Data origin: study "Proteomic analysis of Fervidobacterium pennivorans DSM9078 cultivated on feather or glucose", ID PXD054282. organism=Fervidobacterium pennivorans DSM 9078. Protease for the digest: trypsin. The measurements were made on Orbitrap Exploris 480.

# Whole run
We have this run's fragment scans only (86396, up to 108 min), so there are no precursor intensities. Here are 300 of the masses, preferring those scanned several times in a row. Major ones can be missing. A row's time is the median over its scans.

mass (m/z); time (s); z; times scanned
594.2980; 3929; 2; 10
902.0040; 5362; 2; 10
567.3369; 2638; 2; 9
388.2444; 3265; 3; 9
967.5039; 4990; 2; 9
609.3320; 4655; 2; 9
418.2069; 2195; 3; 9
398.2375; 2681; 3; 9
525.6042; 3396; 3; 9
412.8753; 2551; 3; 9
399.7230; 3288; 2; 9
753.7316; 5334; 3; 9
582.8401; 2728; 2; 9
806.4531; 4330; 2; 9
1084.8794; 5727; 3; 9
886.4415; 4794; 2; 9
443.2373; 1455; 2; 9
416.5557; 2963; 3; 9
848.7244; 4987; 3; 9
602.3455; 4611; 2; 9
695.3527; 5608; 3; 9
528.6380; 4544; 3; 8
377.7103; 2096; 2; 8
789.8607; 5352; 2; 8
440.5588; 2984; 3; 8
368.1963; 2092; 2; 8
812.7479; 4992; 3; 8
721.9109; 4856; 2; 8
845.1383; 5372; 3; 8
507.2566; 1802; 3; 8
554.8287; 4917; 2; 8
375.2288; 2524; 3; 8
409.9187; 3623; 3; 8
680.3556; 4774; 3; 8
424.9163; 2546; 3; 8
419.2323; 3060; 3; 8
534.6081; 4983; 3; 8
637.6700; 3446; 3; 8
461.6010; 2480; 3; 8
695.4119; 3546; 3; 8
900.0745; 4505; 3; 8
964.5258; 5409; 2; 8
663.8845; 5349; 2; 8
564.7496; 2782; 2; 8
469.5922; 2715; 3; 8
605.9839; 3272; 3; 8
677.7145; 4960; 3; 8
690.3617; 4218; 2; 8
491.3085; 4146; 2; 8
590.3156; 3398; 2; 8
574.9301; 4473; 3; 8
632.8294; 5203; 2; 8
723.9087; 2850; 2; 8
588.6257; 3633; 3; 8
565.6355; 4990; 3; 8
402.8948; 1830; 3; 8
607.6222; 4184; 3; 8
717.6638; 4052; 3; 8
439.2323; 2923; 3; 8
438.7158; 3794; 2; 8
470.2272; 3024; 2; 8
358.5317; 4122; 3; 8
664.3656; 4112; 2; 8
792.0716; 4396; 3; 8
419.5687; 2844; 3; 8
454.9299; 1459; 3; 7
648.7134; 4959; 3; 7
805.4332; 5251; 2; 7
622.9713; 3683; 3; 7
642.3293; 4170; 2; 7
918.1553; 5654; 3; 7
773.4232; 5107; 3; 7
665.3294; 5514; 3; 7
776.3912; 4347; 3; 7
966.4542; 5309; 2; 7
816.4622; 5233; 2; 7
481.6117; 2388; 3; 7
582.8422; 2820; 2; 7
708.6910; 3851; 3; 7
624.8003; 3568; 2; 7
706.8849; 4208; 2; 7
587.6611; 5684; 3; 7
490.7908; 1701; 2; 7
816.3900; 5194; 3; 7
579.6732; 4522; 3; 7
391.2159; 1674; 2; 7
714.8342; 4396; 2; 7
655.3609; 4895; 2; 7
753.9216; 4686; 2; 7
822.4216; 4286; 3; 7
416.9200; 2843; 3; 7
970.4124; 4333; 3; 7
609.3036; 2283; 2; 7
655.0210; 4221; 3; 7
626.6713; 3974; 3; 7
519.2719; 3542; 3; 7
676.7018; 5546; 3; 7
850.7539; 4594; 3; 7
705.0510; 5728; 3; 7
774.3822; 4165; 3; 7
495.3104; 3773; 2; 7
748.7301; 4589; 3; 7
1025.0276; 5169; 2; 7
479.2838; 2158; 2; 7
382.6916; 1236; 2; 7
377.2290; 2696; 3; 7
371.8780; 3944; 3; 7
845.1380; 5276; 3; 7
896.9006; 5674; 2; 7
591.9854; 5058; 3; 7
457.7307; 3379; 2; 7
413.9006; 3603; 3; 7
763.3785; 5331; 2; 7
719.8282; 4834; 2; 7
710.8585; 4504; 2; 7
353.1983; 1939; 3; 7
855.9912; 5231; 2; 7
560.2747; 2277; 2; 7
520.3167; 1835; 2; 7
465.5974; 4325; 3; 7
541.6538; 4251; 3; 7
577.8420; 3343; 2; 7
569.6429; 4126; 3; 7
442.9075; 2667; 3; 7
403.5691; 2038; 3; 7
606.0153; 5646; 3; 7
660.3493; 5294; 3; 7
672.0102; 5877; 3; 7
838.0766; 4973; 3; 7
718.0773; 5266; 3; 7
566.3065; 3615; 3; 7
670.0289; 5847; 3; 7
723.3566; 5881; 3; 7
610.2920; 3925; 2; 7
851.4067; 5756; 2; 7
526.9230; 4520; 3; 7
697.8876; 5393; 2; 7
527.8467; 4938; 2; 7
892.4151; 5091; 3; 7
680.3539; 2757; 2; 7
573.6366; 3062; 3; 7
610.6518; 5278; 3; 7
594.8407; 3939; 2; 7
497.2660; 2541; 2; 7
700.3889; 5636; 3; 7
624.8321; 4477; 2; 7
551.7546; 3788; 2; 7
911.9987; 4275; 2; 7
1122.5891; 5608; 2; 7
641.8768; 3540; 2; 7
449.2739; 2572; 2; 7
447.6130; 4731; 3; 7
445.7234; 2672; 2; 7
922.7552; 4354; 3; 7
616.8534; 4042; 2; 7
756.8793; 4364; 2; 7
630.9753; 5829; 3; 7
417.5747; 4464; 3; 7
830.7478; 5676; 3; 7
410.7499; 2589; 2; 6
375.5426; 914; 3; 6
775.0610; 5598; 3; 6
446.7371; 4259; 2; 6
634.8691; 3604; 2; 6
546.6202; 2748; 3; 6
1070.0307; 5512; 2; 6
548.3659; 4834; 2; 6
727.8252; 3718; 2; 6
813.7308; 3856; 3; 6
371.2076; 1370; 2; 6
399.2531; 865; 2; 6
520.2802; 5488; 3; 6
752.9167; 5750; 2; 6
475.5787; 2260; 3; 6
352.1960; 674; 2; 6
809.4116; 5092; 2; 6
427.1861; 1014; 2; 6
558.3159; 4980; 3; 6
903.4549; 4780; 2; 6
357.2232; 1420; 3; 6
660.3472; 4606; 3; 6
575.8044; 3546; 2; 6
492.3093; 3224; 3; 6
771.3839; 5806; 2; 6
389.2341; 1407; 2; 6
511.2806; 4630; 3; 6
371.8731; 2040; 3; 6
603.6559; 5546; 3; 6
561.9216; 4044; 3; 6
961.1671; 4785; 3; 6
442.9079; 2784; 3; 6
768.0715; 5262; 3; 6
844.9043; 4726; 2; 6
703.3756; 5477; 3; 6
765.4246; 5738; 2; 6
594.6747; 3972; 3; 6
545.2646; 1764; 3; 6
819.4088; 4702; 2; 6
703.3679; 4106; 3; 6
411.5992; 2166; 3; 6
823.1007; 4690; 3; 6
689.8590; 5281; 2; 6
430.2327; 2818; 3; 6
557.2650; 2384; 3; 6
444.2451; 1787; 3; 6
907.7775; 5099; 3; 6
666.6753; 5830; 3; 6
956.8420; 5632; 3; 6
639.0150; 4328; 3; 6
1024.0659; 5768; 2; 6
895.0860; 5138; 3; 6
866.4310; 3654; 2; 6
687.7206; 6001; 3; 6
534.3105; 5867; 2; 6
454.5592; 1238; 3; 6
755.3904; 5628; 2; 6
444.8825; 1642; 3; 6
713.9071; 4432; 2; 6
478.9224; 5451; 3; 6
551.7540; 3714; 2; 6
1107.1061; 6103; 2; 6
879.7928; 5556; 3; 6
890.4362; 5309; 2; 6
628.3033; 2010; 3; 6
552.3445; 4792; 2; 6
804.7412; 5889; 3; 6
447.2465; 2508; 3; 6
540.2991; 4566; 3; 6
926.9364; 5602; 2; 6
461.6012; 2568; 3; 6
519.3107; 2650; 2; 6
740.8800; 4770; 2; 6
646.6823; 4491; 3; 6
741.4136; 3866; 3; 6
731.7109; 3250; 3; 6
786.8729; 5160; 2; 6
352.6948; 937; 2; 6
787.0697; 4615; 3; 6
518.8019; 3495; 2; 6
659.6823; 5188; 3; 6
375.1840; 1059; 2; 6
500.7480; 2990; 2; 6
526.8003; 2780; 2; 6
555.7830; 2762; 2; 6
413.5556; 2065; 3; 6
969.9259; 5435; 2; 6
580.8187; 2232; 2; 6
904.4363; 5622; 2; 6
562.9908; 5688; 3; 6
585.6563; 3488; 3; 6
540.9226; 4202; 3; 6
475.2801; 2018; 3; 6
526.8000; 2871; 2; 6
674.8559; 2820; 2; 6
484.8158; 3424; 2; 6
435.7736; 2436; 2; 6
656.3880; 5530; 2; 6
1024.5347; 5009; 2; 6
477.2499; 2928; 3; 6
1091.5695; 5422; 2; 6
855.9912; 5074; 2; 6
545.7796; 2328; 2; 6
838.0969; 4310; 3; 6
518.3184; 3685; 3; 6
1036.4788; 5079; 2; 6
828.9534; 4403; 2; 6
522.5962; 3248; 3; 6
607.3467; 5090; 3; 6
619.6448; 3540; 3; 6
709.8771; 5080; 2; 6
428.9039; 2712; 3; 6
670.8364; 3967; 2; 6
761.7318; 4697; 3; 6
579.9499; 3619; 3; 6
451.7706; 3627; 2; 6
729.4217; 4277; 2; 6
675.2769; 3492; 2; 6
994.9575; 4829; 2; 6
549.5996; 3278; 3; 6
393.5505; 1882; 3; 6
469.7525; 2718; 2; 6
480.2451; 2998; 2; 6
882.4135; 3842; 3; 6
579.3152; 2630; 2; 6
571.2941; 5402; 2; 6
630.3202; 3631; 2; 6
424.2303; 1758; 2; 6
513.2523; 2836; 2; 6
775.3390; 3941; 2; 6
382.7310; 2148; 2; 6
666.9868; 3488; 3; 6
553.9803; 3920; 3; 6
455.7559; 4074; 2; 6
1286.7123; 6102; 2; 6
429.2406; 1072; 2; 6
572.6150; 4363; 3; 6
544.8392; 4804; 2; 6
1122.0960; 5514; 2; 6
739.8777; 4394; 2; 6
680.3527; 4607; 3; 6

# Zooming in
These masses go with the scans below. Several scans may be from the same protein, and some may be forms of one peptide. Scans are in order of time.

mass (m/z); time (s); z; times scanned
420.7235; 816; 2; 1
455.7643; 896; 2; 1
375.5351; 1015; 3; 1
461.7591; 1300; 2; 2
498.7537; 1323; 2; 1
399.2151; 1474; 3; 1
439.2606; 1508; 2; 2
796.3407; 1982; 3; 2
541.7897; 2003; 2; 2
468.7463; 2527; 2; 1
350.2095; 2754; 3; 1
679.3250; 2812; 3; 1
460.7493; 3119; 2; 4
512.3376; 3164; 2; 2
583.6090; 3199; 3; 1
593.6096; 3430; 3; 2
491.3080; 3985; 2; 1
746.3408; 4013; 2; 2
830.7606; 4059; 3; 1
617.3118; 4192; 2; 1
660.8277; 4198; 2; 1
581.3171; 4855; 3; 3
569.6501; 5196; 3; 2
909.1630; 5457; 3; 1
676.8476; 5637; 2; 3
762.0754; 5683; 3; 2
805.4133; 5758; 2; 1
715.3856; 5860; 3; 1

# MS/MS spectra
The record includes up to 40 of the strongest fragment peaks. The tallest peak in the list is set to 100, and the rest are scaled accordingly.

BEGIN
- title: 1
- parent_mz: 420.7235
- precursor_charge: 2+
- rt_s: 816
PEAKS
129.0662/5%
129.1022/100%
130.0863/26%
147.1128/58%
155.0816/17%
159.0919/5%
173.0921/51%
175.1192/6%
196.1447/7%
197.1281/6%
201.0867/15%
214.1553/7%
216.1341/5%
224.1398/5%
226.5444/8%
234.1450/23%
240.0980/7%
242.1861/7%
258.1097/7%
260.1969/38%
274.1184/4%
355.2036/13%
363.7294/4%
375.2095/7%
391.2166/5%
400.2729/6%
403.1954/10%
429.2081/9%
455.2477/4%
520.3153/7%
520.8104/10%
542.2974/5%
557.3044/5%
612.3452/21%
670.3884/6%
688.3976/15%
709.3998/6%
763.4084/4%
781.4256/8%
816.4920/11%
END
Likeliest peptide: MPPDKPR (leaning)
Protein: Queuine tRNA-ribosyltransferase (tgt, H9UDC0), if the peptide is right
Explained peaks: 175.12 y1, 612.35 y5, 709.40 y6, 355.20 y6^2

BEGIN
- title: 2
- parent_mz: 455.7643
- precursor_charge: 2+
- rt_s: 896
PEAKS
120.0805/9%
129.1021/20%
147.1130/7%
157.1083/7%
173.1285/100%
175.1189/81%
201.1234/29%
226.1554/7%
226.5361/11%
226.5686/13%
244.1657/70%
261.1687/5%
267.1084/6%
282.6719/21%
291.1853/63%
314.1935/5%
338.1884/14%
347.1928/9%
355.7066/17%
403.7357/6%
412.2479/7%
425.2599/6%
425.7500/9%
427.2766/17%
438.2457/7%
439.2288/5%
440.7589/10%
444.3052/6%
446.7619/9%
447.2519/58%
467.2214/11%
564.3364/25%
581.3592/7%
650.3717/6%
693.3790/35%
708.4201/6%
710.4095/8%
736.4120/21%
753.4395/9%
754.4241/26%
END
Likeliest peptide: SLEHLRR (confident)
Protein: Queuine tRNA-ribosyltransferase (tgt, H9UDC0)
Explained peaks: 175.12 y1, 444.31 y3, 581.36 y4, 291.19 y4^2, 710.41 y5, 355.71 y5^2, 412.25 y6^2, 201.12 b2, 467.22 b4, 736.41 b6, 157.11 y1-18, 314.19 y2-17, 427.28 y3-17, 564.34 y4-17, 282.67 y4-17^2, 693.38 y5-17, 347.19 y5-17^2, 403.74 y6-17^2, 173.13 a2, 439.23 a4, 708.42 a6, 446.76 p-18^2, 447.25 p-17^2, 267.11 internal EH

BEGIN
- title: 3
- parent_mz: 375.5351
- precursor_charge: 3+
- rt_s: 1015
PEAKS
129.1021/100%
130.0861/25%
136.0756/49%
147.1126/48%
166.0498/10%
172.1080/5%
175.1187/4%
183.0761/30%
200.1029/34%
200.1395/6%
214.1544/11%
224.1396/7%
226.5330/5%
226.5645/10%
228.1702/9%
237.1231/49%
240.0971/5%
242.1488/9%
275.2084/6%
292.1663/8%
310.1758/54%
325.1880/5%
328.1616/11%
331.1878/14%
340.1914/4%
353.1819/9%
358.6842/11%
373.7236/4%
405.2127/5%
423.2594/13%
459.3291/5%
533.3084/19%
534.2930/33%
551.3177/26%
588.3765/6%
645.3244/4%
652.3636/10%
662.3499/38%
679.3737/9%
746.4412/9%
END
Likeliest peptide: TYNGTELAKK (confident)
Protein: CBM20 domain-containing protein (Ferpe_1782, H9UE92)
Explained peaks: 147.11 y1, 275.21 y2, 459.33 y4, 588.38 y5, 746.44 y7, 373.72 y7^2, 129.10 y1-18, 130.09 y1-17, 237.12 a2, 136.08 Y immonium

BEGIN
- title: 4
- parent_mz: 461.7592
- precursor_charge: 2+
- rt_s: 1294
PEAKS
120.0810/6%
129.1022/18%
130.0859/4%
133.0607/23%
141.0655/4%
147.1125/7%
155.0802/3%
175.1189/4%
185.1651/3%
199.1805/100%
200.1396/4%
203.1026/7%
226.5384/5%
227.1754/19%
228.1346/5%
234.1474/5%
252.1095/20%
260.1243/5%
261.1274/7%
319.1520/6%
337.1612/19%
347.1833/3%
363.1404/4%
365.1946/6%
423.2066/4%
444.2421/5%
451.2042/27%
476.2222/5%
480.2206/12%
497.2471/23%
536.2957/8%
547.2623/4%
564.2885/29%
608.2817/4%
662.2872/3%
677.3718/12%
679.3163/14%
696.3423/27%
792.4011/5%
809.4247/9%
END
Likeliest peptide: no peptide assigned

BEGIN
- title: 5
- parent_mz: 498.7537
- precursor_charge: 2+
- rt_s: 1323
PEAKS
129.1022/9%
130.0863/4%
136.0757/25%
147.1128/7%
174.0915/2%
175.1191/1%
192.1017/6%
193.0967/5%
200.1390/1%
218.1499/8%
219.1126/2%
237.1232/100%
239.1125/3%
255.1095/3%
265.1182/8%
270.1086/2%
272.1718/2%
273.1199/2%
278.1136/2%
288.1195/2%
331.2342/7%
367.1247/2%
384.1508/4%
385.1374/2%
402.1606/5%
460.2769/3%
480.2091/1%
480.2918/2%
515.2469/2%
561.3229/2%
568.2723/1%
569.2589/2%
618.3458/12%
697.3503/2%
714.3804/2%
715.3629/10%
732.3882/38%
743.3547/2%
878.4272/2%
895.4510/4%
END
Relative to scan 3, this peptide measures about 128.09 Da lighter. Recurring here: that scan's y1. Moved by the same mass: scan 3's y4 to 331.23 (y3 here), y5 to 460.28 (y4 here), y7 to 618.35 (y6 here).
Likeliest peptide: TYNGTELAK (confident)
Protein: CBM20 domain-containing protein (Ferpe_1782, H9UE92)
Explained peaks: 147.11 y1, 218.15 y2, 331.23 y3, 460.28 y4, 561.32 y5, 618.35 y6, 732.39 y7, 895.45 y8, 265.12 b2, 129.10 y1-18, 130.09 y1-17, 200.14 y2-18, 714.38 y7-18, 715.36 y7-17, 878.43 y8-17, 237.12 a2, 255.11 internal NGT-18, 270.11 internal GTE-18, 273.12 internal NGT, 278.11 internal YN, 288.12 internal GTE, 402.16 internal NGTE, 136.08 Y immonium

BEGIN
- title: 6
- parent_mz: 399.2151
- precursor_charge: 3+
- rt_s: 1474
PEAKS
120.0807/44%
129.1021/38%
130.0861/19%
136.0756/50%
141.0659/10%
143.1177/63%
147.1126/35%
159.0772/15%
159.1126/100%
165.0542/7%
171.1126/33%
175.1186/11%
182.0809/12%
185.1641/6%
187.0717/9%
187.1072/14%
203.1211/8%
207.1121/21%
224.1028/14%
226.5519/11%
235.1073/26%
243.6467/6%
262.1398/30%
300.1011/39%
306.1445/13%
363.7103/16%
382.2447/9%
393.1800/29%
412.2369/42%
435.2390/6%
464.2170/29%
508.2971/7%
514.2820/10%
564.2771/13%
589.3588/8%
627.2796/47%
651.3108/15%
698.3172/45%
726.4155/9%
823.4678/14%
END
Likeliest peptide: SVGEPHEVTLK (confident)
Protein: Queuine tRNA-ribosyltransferase (tgt, H9UDC0)
Explained peaks: 147.11 y1, 589.36 y5, 726.42 y6, 363.71 y6^2, 823.47 y7, 412.24 y7^2, 187.11 b2, 129.10 y1-18, 130.09 y1-17, 159.11 a2, 564.28 internal PHEVT

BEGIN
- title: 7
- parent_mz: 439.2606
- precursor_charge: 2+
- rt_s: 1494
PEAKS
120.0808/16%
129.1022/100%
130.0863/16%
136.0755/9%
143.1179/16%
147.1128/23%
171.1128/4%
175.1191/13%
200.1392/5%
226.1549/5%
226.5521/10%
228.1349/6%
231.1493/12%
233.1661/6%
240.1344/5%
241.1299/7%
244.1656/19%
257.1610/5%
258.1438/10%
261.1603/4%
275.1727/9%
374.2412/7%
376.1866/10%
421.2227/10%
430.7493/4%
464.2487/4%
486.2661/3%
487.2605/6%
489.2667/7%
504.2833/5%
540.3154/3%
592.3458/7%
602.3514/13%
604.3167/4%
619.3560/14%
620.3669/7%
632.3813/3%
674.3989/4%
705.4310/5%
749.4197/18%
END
Likeliest peptide: KFLDVQK (confident)
Protein: CBM20 domain-containing protein (Ferpe_1782, H9UE92)
Explained peaks: 147.11 y1, 275.17 y2, 374.24 y3, 489.27 y4, 602.35 y5, 749.42 y6, 504.28 b4, 129.10 y1-18, 130.09 y1-17, 257.16 y2-18, 258.14 y2-17, 487.26 b4-17, 430.75 p-17^2, 376.19 internal FLD, 120.08 F immonium
Probably mixed in: GLIKGYPK (2+, m/z 438.27): 171.11 b2, 244.17 y2, 464.25 y4, 592.35 y5, 632.38 b6, 705.43 y6

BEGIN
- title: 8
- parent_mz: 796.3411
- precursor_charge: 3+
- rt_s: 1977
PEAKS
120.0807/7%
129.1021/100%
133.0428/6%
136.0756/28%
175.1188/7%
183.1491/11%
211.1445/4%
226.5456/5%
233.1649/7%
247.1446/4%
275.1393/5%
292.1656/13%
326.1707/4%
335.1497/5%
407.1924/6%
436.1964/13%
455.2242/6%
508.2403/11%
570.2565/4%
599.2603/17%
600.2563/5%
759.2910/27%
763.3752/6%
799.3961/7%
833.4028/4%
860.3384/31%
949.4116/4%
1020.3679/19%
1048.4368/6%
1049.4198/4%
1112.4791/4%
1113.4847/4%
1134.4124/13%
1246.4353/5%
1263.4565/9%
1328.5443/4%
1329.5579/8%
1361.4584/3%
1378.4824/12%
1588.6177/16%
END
Likeliest peptide: YKYDKTPIDENC[Carbamidomethyl]TC[Carbamidomethyl]YTC[Carbamidomethyl]R (confident)
Protein: Queuine tRNA-ribosyltransferase (tgt, H9UDC0)
Explained peaks: 175.12 y1, 335.15 y2, 436.20 y3, 599.26 y4, 759.29 y5, 860.34 y6, 1020.37 y7, 1134.41 y8, 1263.46 y9, 1378.48 y10, 1588.62 y12, 1048.44 y16^2, 1112.48 y17^2, 292.17 b2, 455.22 b3, 570.26 b4, 799.40 b6, 1246.44 y9-17, 1361.46 y10-17, 275.14 b2-17, 183.15 internal PI-28, 211.14 internal PI, 326.17 internal PID, 407.19 internal KYD, 508.24 internal YDKT, 133.04 C(cam) immonium, 136.08 Y immonium

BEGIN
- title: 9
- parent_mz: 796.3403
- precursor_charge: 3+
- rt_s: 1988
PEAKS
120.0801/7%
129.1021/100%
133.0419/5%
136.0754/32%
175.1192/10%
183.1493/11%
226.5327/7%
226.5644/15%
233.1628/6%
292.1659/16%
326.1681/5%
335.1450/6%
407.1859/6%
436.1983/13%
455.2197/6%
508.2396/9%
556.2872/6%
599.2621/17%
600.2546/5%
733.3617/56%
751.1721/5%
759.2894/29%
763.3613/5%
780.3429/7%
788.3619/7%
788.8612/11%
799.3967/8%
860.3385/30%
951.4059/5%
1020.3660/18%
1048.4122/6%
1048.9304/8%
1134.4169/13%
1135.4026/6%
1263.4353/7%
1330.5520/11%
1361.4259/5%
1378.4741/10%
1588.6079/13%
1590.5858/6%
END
The same precursor as scan 8 and at about the same time. Recurring here: that scan's y4, y5, y6, y7, y8, y9, y10 and y12.
Likeliest peptide: YKYDKTPIDENC[Carbamidomethyl]TC[Carbamidomethyl]YTC[Carbamidomethyl]R (confident)
Protein: Queuine tRNA-ribosyltransferase (tgt, H9UDC0)
Explained peaks: 175.12 y1, 335.15 y2, 436.20 y3, 599.26 y4, 759.29 y5, 860.34 y6, 1020.37 y7, 1134.42 y8, 1263.44 y9, 1378.47 y10, 1588.61 y12, 1048.41 y16^2, 292.17 b2, 799.40 b6, 326.17 internal PID, 508.24 internal YDKT, 133.04 C(cam) immonium, 136.08 Y immonium

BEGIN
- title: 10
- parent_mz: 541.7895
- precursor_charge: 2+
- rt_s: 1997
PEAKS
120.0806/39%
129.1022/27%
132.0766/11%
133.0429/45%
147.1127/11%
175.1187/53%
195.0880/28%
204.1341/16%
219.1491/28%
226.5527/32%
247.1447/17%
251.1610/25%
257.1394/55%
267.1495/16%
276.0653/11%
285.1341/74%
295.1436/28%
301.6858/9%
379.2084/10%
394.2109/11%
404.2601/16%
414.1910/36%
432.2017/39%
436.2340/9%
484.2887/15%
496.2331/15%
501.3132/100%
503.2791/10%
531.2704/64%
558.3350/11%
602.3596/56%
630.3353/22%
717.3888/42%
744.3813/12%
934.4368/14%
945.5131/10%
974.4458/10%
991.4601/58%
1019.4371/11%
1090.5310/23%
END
Likeliest peptide: HGLAVTWNGK (fairly confident)
Protein: Queuine tRNA-ribosyltransferase (tgt, H9UDC0)
Explained peaks: 147.11 y1, 204.13 y2, 945.51 y9, 195.09 b2, 379.21 b4, 129.10 y1-18, 436.23 y8-17^2
Probably mixed in: HFFVVGGC[Carbamidomethyl]DTPTKR (3+, m/z 540.93): 175.12 y1, 285.13 b2, 404.26 y3, 432.20 b3, 501.31 y4, 531.27 b4, 602.36 y5, 630.34 b5, 717.39 y6, 744.38 b7, 934.44 y8, 991.46 y9, 1019.44 b9, 1090.53 y10

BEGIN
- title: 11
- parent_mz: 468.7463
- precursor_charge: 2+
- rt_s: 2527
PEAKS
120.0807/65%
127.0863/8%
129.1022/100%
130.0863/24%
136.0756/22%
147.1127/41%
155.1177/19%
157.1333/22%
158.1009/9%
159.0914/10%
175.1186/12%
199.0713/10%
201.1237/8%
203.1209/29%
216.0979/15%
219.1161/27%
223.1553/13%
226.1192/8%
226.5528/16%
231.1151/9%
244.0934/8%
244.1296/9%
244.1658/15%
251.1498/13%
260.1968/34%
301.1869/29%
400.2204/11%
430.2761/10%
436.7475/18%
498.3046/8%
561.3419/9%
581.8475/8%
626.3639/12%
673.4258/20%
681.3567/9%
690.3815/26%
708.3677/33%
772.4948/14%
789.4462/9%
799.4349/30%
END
Likeliest peptide: M[Oxidation]VEFIGPK (confident)
Protein: Queuine tRNA-ribosyltransferase (tgt, H9UDC0)
Explained peaks: 147.11 y1, 244.17 y2, 301.19 y3, 561.34 y5, 690.38 y6, 789.45 y7, 129.10 y1-18, 130.09 y1-17, 219.12 a2, 436.75 p-64^2, 120.08 F immonium

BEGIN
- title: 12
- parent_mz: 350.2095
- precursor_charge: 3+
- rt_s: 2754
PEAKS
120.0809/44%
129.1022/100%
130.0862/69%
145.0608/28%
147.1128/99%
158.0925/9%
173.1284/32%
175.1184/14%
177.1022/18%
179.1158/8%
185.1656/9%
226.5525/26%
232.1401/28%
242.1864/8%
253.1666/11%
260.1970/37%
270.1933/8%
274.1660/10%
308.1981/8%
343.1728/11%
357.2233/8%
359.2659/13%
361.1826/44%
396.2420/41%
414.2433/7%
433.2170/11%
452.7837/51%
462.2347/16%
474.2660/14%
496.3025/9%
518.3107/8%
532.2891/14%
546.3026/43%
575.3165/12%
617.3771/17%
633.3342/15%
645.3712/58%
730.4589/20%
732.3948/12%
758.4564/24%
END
Likeliest peptide: GSLRFEVLK (confident)
Protein: Queuine tRNA-ribosyltransferase (tgt, H9UDC0)
Explained peaks: 147.11 y1, 260.20 y2, 359.27 y3, 396.24 y6^2, 452.78 y7^2, 496.30 y8^2, 145.06 b2, 414.24 b4, 129.10 y1-18, 130.09 y1-17, 242.19 y2-18, 270.19 internal LR, 357.22 internal SLR, 433.22 internal RFE, 532.29 internal RFEV, 546.30 internal LRFE, 120.08 F immonium
Probably mixed in: GFKEILEGR (3+, m/z 350.20): 175.12 y1, 232.14 y2, 361.18 y3, 462.23 b4, 474.27 y4, 575.32 b5

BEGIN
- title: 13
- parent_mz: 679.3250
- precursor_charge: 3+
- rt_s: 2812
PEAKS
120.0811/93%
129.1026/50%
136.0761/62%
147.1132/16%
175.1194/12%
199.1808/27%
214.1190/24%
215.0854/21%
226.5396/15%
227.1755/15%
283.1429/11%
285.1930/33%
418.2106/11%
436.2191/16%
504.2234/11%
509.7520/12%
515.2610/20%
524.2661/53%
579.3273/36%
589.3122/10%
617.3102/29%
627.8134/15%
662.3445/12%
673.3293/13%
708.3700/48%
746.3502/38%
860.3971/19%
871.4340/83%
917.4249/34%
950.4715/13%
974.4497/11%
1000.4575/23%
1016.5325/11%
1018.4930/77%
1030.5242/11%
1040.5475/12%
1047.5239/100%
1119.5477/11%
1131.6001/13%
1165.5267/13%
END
Likeliest peptide: MRESIENGTFYEFREK (confident)
Protein: Queuine tRNA-ribosyltransferase (tgt, H9UDC0)
Explained peaks: 147.11 y1, 579.33 y4, 708.37 y5, 871.43 y6, 436.22 y6^2, 1018.49 y7, 509.75 y7^2, 1119.55 y8, 504.22 b4, 617.31 b5, 746.35 b6, 860.40 b7, 917.42 b8, 1165.53 b10, 129.10 y1-18, 1000.46 b9-18, 589.31 a5, 673.33 p-18^3, 120.08 F immonium, 136.08 Y immonium

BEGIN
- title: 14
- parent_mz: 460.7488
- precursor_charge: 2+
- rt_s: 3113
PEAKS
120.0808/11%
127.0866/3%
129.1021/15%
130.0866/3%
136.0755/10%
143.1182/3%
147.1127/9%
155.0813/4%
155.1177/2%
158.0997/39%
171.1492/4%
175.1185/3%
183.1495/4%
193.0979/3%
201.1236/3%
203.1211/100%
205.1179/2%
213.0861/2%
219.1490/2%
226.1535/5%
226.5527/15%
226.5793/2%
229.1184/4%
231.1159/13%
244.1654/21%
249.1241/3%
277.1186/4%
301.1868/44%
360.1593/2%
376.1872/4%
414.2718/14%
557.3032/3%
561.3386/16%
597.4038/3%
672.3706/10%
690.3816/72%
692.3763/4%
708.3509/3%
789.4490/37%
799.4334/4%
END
Relative to scan 11, the neutral mass is about 16.00 Da lighter. Shared peaks include scan 11's y1, y2, y3, y5, y6 and y7.
Likeliest peptide: MVEFIGPK (confident)
Protein: Queuine tRNA-ribosyltransferase (tgt, H9UDC0)
Explained peaks: 147.11 y1, 244.17 y2, 301.19 y3, 414.27 y4, 561.34 y5, 690.38 y6, 789.45 y7, 231.12 b2, 360.16 b3, 129.10 y1-18, 130.09 y1-17, 226.15 y2-18, 672.37 y6-18, 203.12 a2, 127.09 internal GP-28, 155.08 internal GP, 201.12 internal VE-28, 229.12 internal VE, 249.12 internal EF-28, 277.12 internal EF, 376.19 internal VEF, 120.08 F immonium

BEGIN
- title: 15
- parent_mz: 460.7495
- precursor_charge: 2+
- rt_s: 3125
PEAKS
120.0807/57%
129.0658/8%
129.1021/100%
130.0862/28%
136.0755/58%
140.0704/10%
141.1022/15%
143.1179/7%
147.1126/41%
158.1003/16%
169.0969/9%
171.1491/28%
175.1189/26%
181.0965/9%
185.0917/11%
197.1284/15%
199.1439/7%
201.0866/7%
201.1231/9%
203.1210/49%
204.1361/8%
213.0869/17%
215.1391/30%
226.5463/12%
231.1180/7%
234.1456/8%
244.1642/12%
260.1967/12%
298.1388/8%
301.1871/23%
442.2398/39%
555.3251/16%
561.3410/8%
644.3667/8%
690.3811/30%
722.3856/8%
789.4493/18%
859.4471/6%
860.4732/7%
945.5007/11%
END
Same precursor as scan 14 and at about the same time. Shared peaks include scan 14's b2, y1, y2, y3, y5, y6 and y7.
Likeliest peptide: MVEFIGPK (confident)
Protein: Queuine tRNA-ribosyltransferase (tgt, H9UDC0)
Explained peaks: 147.11 y1, 244.16 y2, 301.19 y3, 561.34 y5, 690.38 y6, 789.45 y7, 231.12 b2, 129.10 y1-18, 130.09 y1-17, 203.12 a2, 120.08 F immonium

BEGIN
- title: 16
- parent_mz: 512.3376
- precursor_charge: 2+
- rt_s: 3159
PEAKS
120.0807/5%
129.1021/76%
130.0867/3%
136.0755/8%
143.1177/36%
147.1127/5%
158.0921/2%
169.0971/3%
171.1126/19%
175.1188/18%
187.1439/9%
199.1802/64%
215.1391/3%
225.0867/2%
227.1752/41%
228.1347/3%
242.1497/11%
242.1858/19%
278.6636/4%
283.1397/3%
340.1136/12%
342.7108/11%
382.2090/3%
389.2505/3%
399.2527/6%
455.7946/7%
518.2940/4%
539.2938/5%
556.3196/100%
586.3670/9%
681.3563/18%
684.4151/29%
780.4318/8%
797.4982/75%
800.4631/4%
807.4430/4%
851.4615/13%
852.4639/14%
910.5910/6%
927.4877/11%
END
Likeliest peptide: unidentified
Some peaks fit a peptide that may have been co-isolated: GIAVYETLR (2+, m/z 511.29): 171.11 b2, 175.12 y1, 242.15 b3, 389.25 y3, 518.29 y4, 681.36 y5, 851.46 y7

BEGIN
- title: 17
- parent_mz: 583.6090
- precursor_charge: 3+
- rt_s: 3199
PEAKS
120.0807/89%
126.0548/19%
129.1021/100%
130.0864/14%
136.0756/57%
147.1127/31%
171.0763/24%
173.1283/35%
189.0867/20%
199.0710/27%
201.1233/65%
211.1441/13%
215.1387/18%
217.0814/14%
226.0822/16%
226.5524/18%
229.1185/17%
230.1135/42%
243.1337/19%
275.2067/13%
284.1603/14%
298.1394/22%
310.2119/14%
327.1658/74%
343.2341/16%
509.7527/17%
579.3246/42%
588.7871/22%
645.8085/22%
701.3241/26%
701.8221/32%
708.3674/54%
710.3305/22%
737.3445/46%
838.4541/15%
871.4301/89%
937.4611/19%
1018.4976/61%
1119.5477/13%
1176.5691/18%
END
Against scan 13, the neutral mass is about 287.15 Da lighter. Recurring here: scan 13's y1, y4, y5, y6, y7, y7^2 and y8. Shifted by that mass: that scan's b4 to 217.08 (b2 here).
Likeliest peptide: ESIENGTFYEFREK (confident)
Protein: Queuine tRNA-ribosyltransferase (tgt, H9UDC0)
Explained peaks: 147.11 y1, 579.32 y4, 708.37 y5, 871.43 y6, 1018.50 y7, 509.75 y7^2, 1119.55 y8, 1176.57 y9, 588.79 y9^2, 645.81 y10^2, 710.33 y11^2, 217.08 b2, 129.10 y1-18, 130.09 y1-17, 701.32 y11-18^2, 701.82 y11-17^2, 199.07 b2-18, 189.09 a2, 173.13 internal SI-28, 201.12 internal SI, 215.14 internal IE-28, 243.13 internal IE, 120.08 F immonium, 136.08 Y immonium

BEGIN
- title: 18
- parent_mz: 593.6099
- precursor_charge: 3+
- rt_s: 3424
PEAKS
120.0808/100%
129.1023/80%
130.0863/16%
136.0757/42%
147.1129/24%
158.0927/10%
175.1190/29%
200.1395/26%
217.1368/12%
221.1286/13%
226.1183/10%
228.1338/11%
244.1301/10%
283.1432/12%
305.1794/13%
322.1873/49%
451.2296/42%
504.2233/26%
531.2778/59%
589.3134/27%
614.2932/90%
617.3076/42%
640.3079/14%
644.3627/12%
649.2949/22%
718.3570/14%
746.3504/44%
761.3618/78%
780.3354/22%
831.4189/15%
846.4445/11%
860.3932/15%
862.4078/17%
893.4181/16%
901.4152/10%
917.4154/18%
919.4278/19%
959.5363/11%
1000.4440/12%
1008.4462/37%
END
Relative to scan 13, this peptide measures about 257.15 Da lighter. The peaks in common include scan 13's b4, b5, b6, b7 and b8. Moved by the same mass: that scan's y4 to 322.19 (y2 here), y5 to 451.23 (y3 here), y6 to 614.29 (y4 here), y7 to 761.36 (y5 here), y8 to 862.41 (y6 here).
Likeliest peptide: MRESIENGTFYEFR (confident)
Protein: Queuine tRNA-ribosyltransferase (tgt, H9UDC0)
Explained peaks: 175.12 y1, 322.19 y2, 451.23 y3, 226.12 y3^2, 614.29 y4, 761.36 y5, 862.41 y6, 919.43 y7, 504.22 b4, 617.31 b5, 746.35 b6, 860.39 b7, 917.42 b8, 158.09 y1-17, 901.42 y7-18, 1000.44 b9-18, 589.31 a5, 718.36 a6, 120.08 F immonium, 136.08 Y immonium

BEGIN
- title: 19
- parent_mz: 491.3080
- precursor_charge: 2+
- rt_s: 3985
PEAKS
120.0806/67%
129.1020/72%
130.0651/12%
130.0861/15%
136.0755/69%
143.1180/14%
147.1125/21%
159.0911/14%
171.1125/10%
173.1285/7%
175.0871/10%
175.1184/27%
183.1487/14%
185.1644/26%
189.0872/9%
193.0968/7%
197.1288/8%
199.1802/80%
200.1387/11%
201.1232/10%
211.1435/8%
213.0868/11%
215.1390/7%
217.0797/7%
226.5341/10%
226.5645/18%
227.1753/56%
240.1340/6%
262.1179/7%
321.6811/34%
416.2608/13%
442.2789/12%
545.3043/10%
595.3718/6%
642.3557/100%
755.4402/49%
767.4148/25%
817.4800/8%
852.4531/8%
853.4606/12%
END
Likeliest peptide: LILPELQR (confident)
Protein: Carbohydrate ABC transporter substrate-binding protein, CUT1 family (Ferpe_0814, H9UBN7)
Explained peaks: 175.12 y1, 416.26 y3, 545.30 y4, 642.36 y5, 321.68 y5^2, 755.44 y6, 227.18 b2, 199.18 a2, 183.15 internal LP-28, 211.14 internal LP

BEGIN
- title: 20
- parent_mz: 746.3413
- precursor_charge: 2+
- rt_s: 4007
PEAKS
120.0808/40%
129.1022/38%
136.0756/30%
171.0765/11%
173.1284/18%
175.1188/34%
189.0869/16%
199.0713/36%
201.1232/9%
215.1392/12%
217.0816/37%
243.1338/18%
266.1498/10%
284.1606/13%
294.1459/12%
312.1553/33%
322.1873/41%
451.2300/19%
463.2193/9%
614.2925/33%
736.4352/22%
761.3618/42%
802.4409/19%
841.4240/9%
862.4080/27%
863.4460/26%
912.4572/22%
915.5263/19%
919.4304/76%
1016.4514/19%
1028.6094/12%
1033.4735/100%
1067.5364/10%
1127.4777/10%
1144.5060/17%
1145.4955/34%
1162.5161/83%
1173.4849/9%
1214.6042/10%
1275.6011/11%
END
Against scan 17, this peptide measures about 257.14 Da lighter. Shared peaks include that scan's b2. Moved by the same mass: that scan's y4 to 322.19 (y2 here), y5 to 451.23 (y3 here), y6 to 614.29 (y4 here), y7 to 761.36 (y5 here), y8 to 862.41 (y6 here).
Likeliest peptide: ESIENGTFYEFR (confident)
Protein: Queuine tRNA-ribosyltransferase (tgt, H9UDC0)
Explained peaks: 175.12 y1, 322.19 y2, 451.23 y3, 614.29 y4, 761.36 y5, 862.41 y6, 919.43 y7, 1033.47 y8, 1162.52 y9, 1275.60 y10, 217.08 b2, 1016.45 y8-17, 1144.51 y9-18, 1145.50 y9-17, 199.07 b2-18, 312.16 b3-18, 189.09 a2, 173.13 internal SI-28, 201.12 internal SI, 215.14 internal IE-28, 243.13 internal IE, 120.08 F immonium, 136.08 Y immonium
Probably mixed in: VFHTIEGGAIFSEDPHLIEK (3+, m/z 747.05): 736.44 y6, 841.42 b8, 912.46 b9, 1067.54 y9, 1214.60 y10

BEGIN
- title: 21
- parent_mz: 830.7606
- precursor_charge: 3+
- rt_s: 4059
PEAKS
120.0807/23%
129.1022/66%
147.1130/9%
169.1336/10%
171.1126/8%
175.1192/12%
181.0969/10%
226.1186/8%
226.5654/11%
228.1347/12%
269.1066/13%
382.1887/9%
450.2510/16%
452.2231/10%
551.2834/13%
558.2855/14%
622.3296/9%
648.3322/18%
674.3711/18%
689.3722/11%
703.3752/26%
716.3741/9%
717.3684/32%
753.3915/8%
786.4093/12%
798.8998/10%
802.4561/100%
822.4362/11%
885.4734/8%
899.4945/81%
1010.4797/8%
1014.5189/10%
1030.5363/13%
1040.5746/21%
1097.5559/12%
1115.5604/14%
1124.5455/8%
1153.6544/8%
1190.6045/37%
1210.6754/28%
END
Likeliest peptide: MHLPHGIVETPTFMPVGTNANVK (confident)
Protein: Queuine tRNA-ribosyltransferase (tgt, H9UDC0)
Explained peaks: 147.11 y1, 703.38 y7, 899.49 y9, 450.25 y9^2, 1030.54 y10, 269.11 b2, 382.19 b3, 786.41 b7, 885.47 b8, 1014.52 b9, 1115.56 b10, 558.29 b10^2, 129.10 y1-18, 1097.56 b10-18, 648.33 b12-18^2, 171.11 internal GI, 120.08 F immonium

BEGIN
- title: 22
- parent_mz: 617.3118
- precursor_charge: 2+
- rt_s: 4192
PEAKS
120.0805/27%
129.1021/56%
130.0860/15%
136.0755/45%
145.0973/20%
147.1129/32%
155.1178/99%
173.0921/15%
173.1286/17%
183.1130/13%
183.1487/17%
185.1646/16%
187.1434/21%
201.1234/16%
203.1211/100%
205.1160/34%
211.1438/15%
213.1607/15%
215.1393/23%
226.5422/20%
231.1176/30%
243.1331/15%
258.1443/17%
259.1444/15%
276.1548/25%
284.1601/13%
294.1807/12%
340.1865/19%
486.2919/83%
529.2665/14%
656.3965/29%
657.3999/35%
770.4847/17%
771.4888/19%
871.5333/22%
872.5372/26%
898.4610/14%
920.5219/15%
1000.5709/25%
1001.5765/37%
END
Likeliest peptide: TAYFEGTGIFK (leaning)
Protein: CBM20 domain-containing protein (Ferpe_1782, H9UE92), if the peptide is right
Explained peaks: 147.11 y1, 294.18 y2, 898.46 y8, 173.09 b2, 129.10 y1-18, 130.09 y1-17, 145.10 a2, 120.08 F immonium, 136.08 Y immonium

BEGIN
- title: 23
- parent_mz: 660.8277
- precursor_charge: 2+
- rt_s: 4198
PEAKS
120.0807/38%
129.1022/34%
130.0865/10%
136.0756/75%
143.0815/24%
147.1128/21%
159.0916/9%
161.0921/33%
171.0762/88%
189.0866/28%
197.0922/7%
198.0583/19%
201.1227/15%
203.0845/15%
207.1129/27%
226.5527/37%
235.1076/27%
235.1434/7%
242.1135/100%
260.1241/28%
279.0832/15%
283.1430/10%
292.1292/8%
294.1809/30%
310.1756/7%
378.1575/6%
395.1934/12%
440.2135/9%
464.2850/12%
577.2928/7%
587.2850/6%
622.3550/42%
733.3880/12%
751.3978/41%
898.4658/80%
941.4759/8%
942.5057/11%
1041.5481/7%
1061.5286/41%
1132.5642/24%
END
Likeliest peptide: STAYFEGTGIFK (confident)
Protein: CBM20 domain-containing protein (Ferpe_1782, H9UE92)
Explained peaks: 147.11 y1, 294.18 y2, 464.29 y4, 622.36 y6, 751.40 y7, 898.47 y8, 1061.53 y9, 1132.56 y10, 189.09 b2, 260.12 b3, 129.10 y1-18, 130.09 y1-17, 733.39 y7-18, 171.08 b2-18, 242.11 b3-18, 161.09 a2, 207.11 internal AY-28, 235.11 internal AY, 120.08 F immonium, 136.08 Y immonium

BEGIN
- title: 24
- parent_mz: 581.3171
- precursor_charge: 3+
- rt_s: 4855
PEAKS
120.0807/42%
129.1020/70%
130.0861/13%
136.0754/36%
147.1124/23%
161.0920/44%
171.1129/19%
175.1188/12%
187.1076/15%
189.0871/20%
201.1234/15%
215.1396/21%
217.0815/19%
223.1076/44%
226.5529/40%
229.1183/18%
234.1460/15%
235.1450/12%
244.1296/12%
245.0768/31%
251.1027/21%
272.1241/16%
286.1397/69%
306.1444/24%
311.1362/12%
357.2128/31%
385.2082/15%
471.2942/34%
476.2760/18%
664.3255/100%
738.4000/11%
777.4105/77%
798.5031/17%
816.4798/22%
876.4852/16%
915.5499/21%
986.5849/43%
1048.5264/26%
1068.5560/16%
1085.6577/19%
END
Likeliest peptide: TSSAFYVAVELDKLAK (fairly confident)
Protein: CBM20 domain-containing protein (Ferpe_1782, H9UE92)
Explained peaks: 147.11 y1, 816.48 y7, 915.55 y8, 986.58 y9, 1085.66 y10, 189.09 b2, 129.10 y1-18, 130.09 y1-17, 201.12 y2-17, 161.09 a2, 306.14 internal SAF, 357.21 internal LDK, 120.08 F immonium, 136.08 Y immonium

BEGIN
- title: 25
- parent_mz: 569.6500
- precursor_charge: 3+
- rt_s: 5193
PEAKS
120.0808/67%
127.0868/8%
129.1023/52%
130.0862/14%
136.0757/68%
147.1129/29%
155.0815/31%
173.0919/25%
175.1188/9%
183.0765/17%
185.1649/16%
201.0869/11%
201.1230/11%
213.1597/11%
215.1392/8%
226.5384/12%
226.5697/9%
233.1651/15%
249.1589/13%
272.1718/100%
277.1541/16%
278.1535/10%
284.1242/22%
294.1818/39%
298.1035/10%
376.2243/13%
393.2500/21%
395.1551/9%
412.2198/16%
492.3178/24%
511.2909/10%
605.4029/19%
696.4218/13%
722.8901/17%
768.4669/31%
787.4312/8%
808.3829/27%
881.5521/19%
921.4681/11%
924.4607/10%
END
Likeliest peptide: EADPADKVIYIVVFK (confident)
Protein: CBM20 domain-containing protein (Ferpe_1782, H9UE92)
Explained peaks: 147.11 y1, 294.18 y2, 393.25 y3, 492.32 y4, 605.40 y5, 768.47 y6, 881.55 y7, 696.42 y12^2, 201.09 b2, 129.10 y1-18, 130.09 y1-17, 277.15 y2-17, 376.22 y3-17, 183.08 b2-18, 298.10 b3-18, 395.16 b4-18, 808.38 b8-18, 921.47 b9-18, 173.09 a2, 185.16 internal VI-28, 213.16 internal VI, 284.12 internal ADP, 412.22 internal PADK, 511.29 internal PADKV, 120.08 F immonium, 136.08 Y immonium

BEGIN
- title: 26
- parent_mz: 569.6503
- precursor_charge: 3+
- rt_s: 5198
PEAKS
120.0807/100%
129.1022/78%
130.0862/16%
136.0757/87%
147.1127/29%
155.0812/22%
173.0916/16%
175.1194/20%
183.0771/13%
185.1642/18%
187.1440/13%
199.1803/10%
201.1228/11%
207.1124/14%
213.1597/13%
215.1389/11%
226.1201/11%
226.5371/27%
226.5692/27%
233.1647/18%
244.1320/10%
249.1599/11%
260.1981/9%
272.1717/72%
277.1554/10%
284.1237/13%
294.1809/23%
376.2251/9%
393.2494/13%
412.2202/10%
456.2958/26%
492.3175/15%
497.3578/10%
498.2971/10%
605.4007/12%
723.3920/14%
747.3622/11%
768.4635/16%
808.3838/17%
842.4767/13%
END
Same precursor as scan 25 and at about the same time. The peaks in common include that scan's y1, y2, y3, y4, y5 and y6.
Likeliest peptide: EADPADKVIYIVVFK (fairly confident)
Protein: CBM20 domain-containing protein (Ferpe_1782, H9UE92)
Explained peaks: 147.11 y1, 294.18 y2, 393.25 y3, 492.32 y4, 605.40 y5, 768.46 y6, 129.10 y1-18, 130.09 y1-17, 277.16 y2-17, 376.23 y3-17, 183.08 b2-18, 808.38 b8-18, 173.09 a2, 185.16 internal VI-28, 213.16 internal VI, 284.12 internal ADP, 412.22 internal PADK, 120.08 F immonium, 136.08 Y immonium

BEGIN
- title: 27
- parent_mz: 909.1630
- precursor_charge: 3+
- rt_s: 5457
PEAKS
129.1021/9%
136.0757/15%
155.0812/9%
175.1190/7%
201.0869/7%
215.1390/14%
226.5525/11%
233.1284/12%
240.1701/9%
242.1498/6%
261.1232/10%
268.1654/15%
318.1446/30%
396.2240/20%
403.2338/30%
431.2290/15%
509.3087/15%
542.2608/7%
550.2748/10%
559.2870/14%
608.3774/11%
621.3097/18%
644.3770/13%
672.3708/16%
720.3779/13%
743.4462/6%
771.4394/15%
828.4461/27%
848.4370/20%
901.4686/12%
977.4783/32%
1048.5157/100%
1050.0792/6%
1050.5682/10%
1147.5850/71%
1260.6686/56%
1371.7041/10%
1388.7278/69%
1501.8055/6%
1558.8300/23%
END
Likeliest peptide: EIAEAITYEADPADKVIYIVVFKK (tentative); else TTNKNIFKLTFNLNSQNLTASISR (doubtful)
Protein: CBM20 domain-containing protein (Ferpe_1782, H9UE92), if the peptide is right
Explained peaks, taking the likeliest candidate: 1050.08 y18^2, 129.10 y1-18, 215.14 a2, 136.08 Y immonium
Probably mixed in: YPGIQLVAEQVANFNR (2+, m/z 909.98): 175.12 y1, 261.12 b2, 318.14 b3, 431.23 b4, 550.27 y4, 559.29 b5, 621.31 y5, 672.37 b6, 720.38 y6, 771.44 b7, 848.44 y7, 977.48 y8, 1048.52 y9, 1147.59 y10, 1260.67 y11, 1388.73 y12, 1501.81 y13, 1558.83 y14

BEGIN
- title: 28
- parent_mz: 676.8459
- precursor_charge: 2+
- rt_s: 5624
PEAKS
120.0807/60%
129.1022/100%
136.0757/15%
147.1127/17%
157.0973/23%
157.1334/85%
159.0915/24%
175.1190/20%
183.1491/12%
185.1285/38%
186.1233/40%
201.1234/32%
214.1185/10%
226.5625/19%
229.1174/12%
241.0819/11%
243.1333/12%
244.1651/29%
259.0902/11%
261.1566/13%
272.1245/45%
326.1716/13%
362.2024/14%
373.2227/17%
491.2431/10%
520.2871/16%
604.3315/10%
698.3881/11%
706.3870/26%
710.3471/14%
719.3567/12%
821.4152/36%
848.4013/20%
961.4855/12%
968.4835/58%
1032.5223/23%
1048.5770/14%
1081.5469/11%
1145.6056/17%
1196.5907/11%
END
Likeliest peptide: GVDIFDSVFPTR (confident)
Protein: Queuine tRNA-ribosyltransferase (tgt, H9UDC0)
Explained peaks: 175.12 y1, 373.22 y3, 520.29 y4, 706.39 y6, 821.42 y7, 968.48 y8, 1196.59 y10, 157.10 b2, 272.12 b3, 129.10 a2, 201.12 internal DI-28, 229.12 internal DI, 120.08 F immonium

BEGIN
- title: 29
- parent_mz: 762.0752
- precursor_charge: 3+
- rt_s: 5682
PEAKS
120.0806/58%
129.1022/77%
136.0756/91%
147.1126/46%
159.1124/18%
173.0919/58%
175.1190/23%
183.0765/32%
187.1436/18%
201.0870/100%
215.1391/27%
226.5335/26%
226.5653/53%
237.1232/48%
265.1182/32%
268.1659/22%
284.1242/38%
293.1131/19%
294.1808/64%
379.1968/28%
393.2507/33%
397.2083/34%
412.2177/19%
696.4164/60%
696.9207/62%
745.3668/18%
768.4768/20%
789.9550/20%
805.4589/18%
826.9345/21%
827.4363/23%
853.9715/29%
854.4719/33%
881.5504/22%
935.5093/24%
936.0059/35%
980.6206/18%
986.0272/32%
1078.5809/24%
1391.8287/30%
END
Compared with scan 26, this peptide measures about 577.27 Da heavier. Recurring here: scan 26's y1, y2 and y3.
Likeliest peptide: EAITYEADPADKVIYIVVFK (confident)
Protein: CBM20 domain-containing protein (Ferpe_1782, H9UE92)
Explained peaks: 147.11 y1, 294.18 y2, 393.25 y3, 881.55 y7, 980.62 y8, 1391.83 y12, 696.42 y12^2, 853.97 y15^2, 935.51 y16^2, 986.03 y17^2, 201.09 b2, 129.10 y1-18, 183.08 b2-18, 397.21 b4-18, 173.09 a2, 187.14 internal IT-28, 215.14 internal IT, 237.12 internal TY-28, 265.12 internal TY, 284.12 internal ADP, 293.11 internal YE, 412.22 internal PADK, 120.08 F immonium, 136.08 Y immonium, 696.92 y12^2 13C, 854.47 y15^2 13C, 936.01 y16^2 13C

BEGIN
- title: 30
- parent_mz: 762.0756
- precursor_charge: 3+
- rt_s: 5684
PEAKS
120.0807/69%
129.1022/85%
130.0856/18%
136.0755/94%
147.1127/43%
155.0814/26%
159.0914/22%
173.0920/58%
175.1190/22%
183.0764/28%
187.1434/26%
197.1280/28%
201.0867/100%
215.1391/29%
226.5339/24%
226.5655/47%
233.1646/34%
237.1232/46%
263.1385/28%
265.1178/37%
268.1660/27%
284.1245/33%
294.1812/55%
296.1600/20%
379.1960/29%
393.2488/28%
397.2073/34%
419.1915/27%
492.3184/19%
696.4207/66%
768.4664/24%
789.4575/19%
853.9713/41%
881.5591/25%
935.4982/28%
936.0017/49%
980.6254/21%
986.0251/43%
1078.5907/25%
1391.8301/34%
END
The same precursor as scan 29 and at about the same time. The peaks in common include scan 29's y3, y7, y8, y12, y12^2, y15^2, y16^2 and y17^2.
Likeliest peptide: EAITYEADPADKVIYIVVFK (confident)
Protein: CBM20 domain-containing protein (Ferpe_1782, H9UE92)
Explained peaks: 147.11 y1, 294.18 y2, 393.25 y3, 197.13 y3^2, 492.32 y4, 768.47 y6, 881.56 y7, 980.63 y8, 1391.83 y12, 696.42 y12^2, 789.46 y14^2, 853.97 y15^2, 935.50 y16^2, 986.03 y17^2, 201.09 b2, 129.10 y1-18, 130.09 y1-17, 183.08 b2-18, 296.16 b3-18, 397.21 b4-18, 173.09 a2, 187.14 internal IT-28, 215.14 internal IT, 237.12 internal TY-28, 265.12 internal TY, 284.12 internal ADP, 120.08 F immonium, 136.08 Y immonium, 936.00 y16^2 13C

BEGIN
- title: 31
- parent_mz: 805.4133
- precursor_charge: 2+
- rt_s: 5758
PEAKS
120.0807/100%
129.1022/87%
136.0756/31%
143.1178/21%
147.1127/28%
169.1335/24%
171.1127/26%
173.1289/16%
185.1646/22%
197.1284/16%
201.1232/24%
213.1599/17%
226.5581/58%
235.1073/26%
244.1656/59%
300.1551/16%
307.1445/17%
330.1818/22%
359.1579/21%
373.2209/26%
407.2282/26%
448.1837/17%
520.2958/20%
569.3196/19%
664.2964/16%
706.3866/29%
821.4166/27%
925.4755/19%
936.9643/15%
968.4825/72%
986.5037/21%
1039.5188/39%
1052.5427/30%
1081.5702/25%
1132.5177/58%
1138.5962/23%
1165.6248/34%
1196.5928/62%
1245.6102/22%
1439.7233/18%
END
Against scan 28, the neutral mass is about 257.13 Da heavier. Shared peaks include scan 28's y3, y4, y6, y7, y8 and y10.
Likeliest peptide: VASGVDIFDSVFPTR (confident)
Protein: Queuine tRNA-ribosyltransferase (tgt, H9UDC0)
Explained peaks: 373.22 y3, 520.30 y4, 706.39 y6, 821.42 y7, 968.48 y8, 1081.57 y9, 1196.59 y10, 1439.72 y13, 171.11 b2, 143.12 a2, 359.16 internal SGVD, 120.08 F immonium

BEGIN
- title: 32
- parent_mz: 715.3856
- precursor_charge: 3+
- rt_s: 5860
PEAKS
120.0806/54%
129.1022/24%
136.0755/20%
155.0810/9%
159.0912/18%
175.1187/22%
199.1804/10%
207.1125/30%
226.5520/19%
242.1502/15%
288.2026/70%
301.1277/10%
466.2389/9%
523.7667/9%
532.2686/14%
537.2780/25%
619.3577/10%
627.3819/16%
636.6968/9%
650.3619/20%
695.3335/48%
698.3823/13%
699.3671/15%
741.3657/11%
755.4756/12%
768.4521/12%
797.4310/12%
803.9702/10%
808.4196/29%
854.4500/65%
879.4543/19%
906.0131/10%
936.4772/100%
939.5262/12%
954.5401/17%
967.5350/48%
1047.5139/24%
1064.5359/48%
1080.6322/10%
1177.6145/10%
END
Likeliest peptide: ISHQAIFGIIQGAIYEDLR (confident)
Protein: Queuine tRNA-ribosyltransferase (tgt, H9UDC0)
Explained peaks: 175.12 y1, 288.20 y2, 532.27 y4, 695.33 y5, 808.42 y6, 879.45 y7, 936.48 y8, 1064.54 y9, 1177.61 y10, 466.24 b4, 537.28 b5, 650.36 b6, 797.43 b7, 854.45 b8, 967.54 b9, 1047.51 y9-17, 523.77 y9-18^2, 242.15 internal IQ, 120.08 F immonium, 136.08 Y immonium

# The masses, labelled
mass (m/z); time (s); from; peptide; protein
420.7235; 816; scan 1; MPPDKPR (uncertain); tgt, if the peptide is right
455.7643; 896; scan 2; SLEHLRR; tgt
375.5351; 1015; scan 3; TYNGTELAKK; CBM20 domain-containing protein (H9UE92)
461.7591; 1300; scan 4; not assigned; -
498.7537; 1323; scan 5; TYNGTELAK; CBM20 domain-containing protein (H9UE92)
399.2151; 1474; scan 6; SVGEPHEVTLK; tgt
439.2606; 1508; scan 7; KFLDVQK; CBM20 domain-containing protein (H9UE92)
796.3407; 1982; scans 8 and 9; YKYDKTPIDENC[Carbamidomethyl]TC[Carbamidomethyl]YTC[Carbamidomethyl]R; tgt
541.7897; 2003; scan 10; HGLAVTWNGK; tgt
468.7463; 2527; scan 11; M[Oxidation]VEFIGPK; tgt
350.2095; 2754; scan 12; GSLRFEVLK; tgt
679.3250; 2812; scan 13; MRESIENGTFYEFREK; tgt
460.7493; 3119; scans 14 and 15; MVEFIGPK; tgt
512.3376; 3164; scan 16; not assigned; -
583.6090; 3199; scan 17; ESIENGTFYEFREK; tgt
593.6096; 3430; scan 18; MRESIENGTFYEFR; tgt
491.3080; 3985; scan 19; LILPELQR; Carbohydrate ABC transporter substrate-binding protein, CUT1 family (H9UBN7)
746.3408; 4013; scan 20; ESIENGTFYEFR; tgt
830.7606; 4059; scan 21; MHLPHGIVETPTFMPVGTNANVK; tgt
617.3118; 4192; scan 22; TAYFEGTGIFK (uncertain); CBM20 domain-containing protein (H9UE92), if the peptide is right
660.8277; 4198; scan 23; STAYFEGTGIFK; CBM20 domain-containing protein (H9UE92)
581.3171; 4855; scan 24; TSSAFYVAVELDKLAK; CBM20 domain-containing protein (H9UE92)
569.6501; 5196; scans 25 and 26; EADPADKVIYIVVFK; CBM20 domain-containing protein (H9UE92)
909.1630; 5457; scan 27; EIAEAITYEADPADKVIYIVVFKK (uncertain); CBM20 domain-containing protein (H9UE92), if the peptide is right
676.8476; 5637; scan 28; GVDIFDSVFPTR; tgt
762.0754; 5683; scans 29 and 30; EAITYEADPADKVIYIVVFK; CBM20 domain-containing protein (H9UE92)
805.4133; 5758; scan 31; VASGVDIFDSVFPTR; tgt
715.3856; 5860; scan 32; ISHQAIFGIIQGAIYEDLR; tgt

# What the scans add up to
- Scans 2, 6, 8, 9, 10, 11, 12, 13, 14, 15, 17, 18, 20, 21, 28, 31 and 32: 14 peptides of Queuine tRNA-ribosyltransferase (tgt, H9UDC0). These scans cover residues 2-10, 20-42, 172-197, 218-236, 258-272, 276-285, 293-310 and 347-362 of its 374 residues. Scan 1 may belong here too.
- Scans 3, 5, 7, 23, 24, 25, 26, 29 and 30: 7 peptides of CBM20 domain-containing protein (Ferpe_1782, H9UE92). These scans cover residues 277-288, 295-310, 335-344 and 560-586 of its 664 residues. Scans 22 and 27 may belong here too.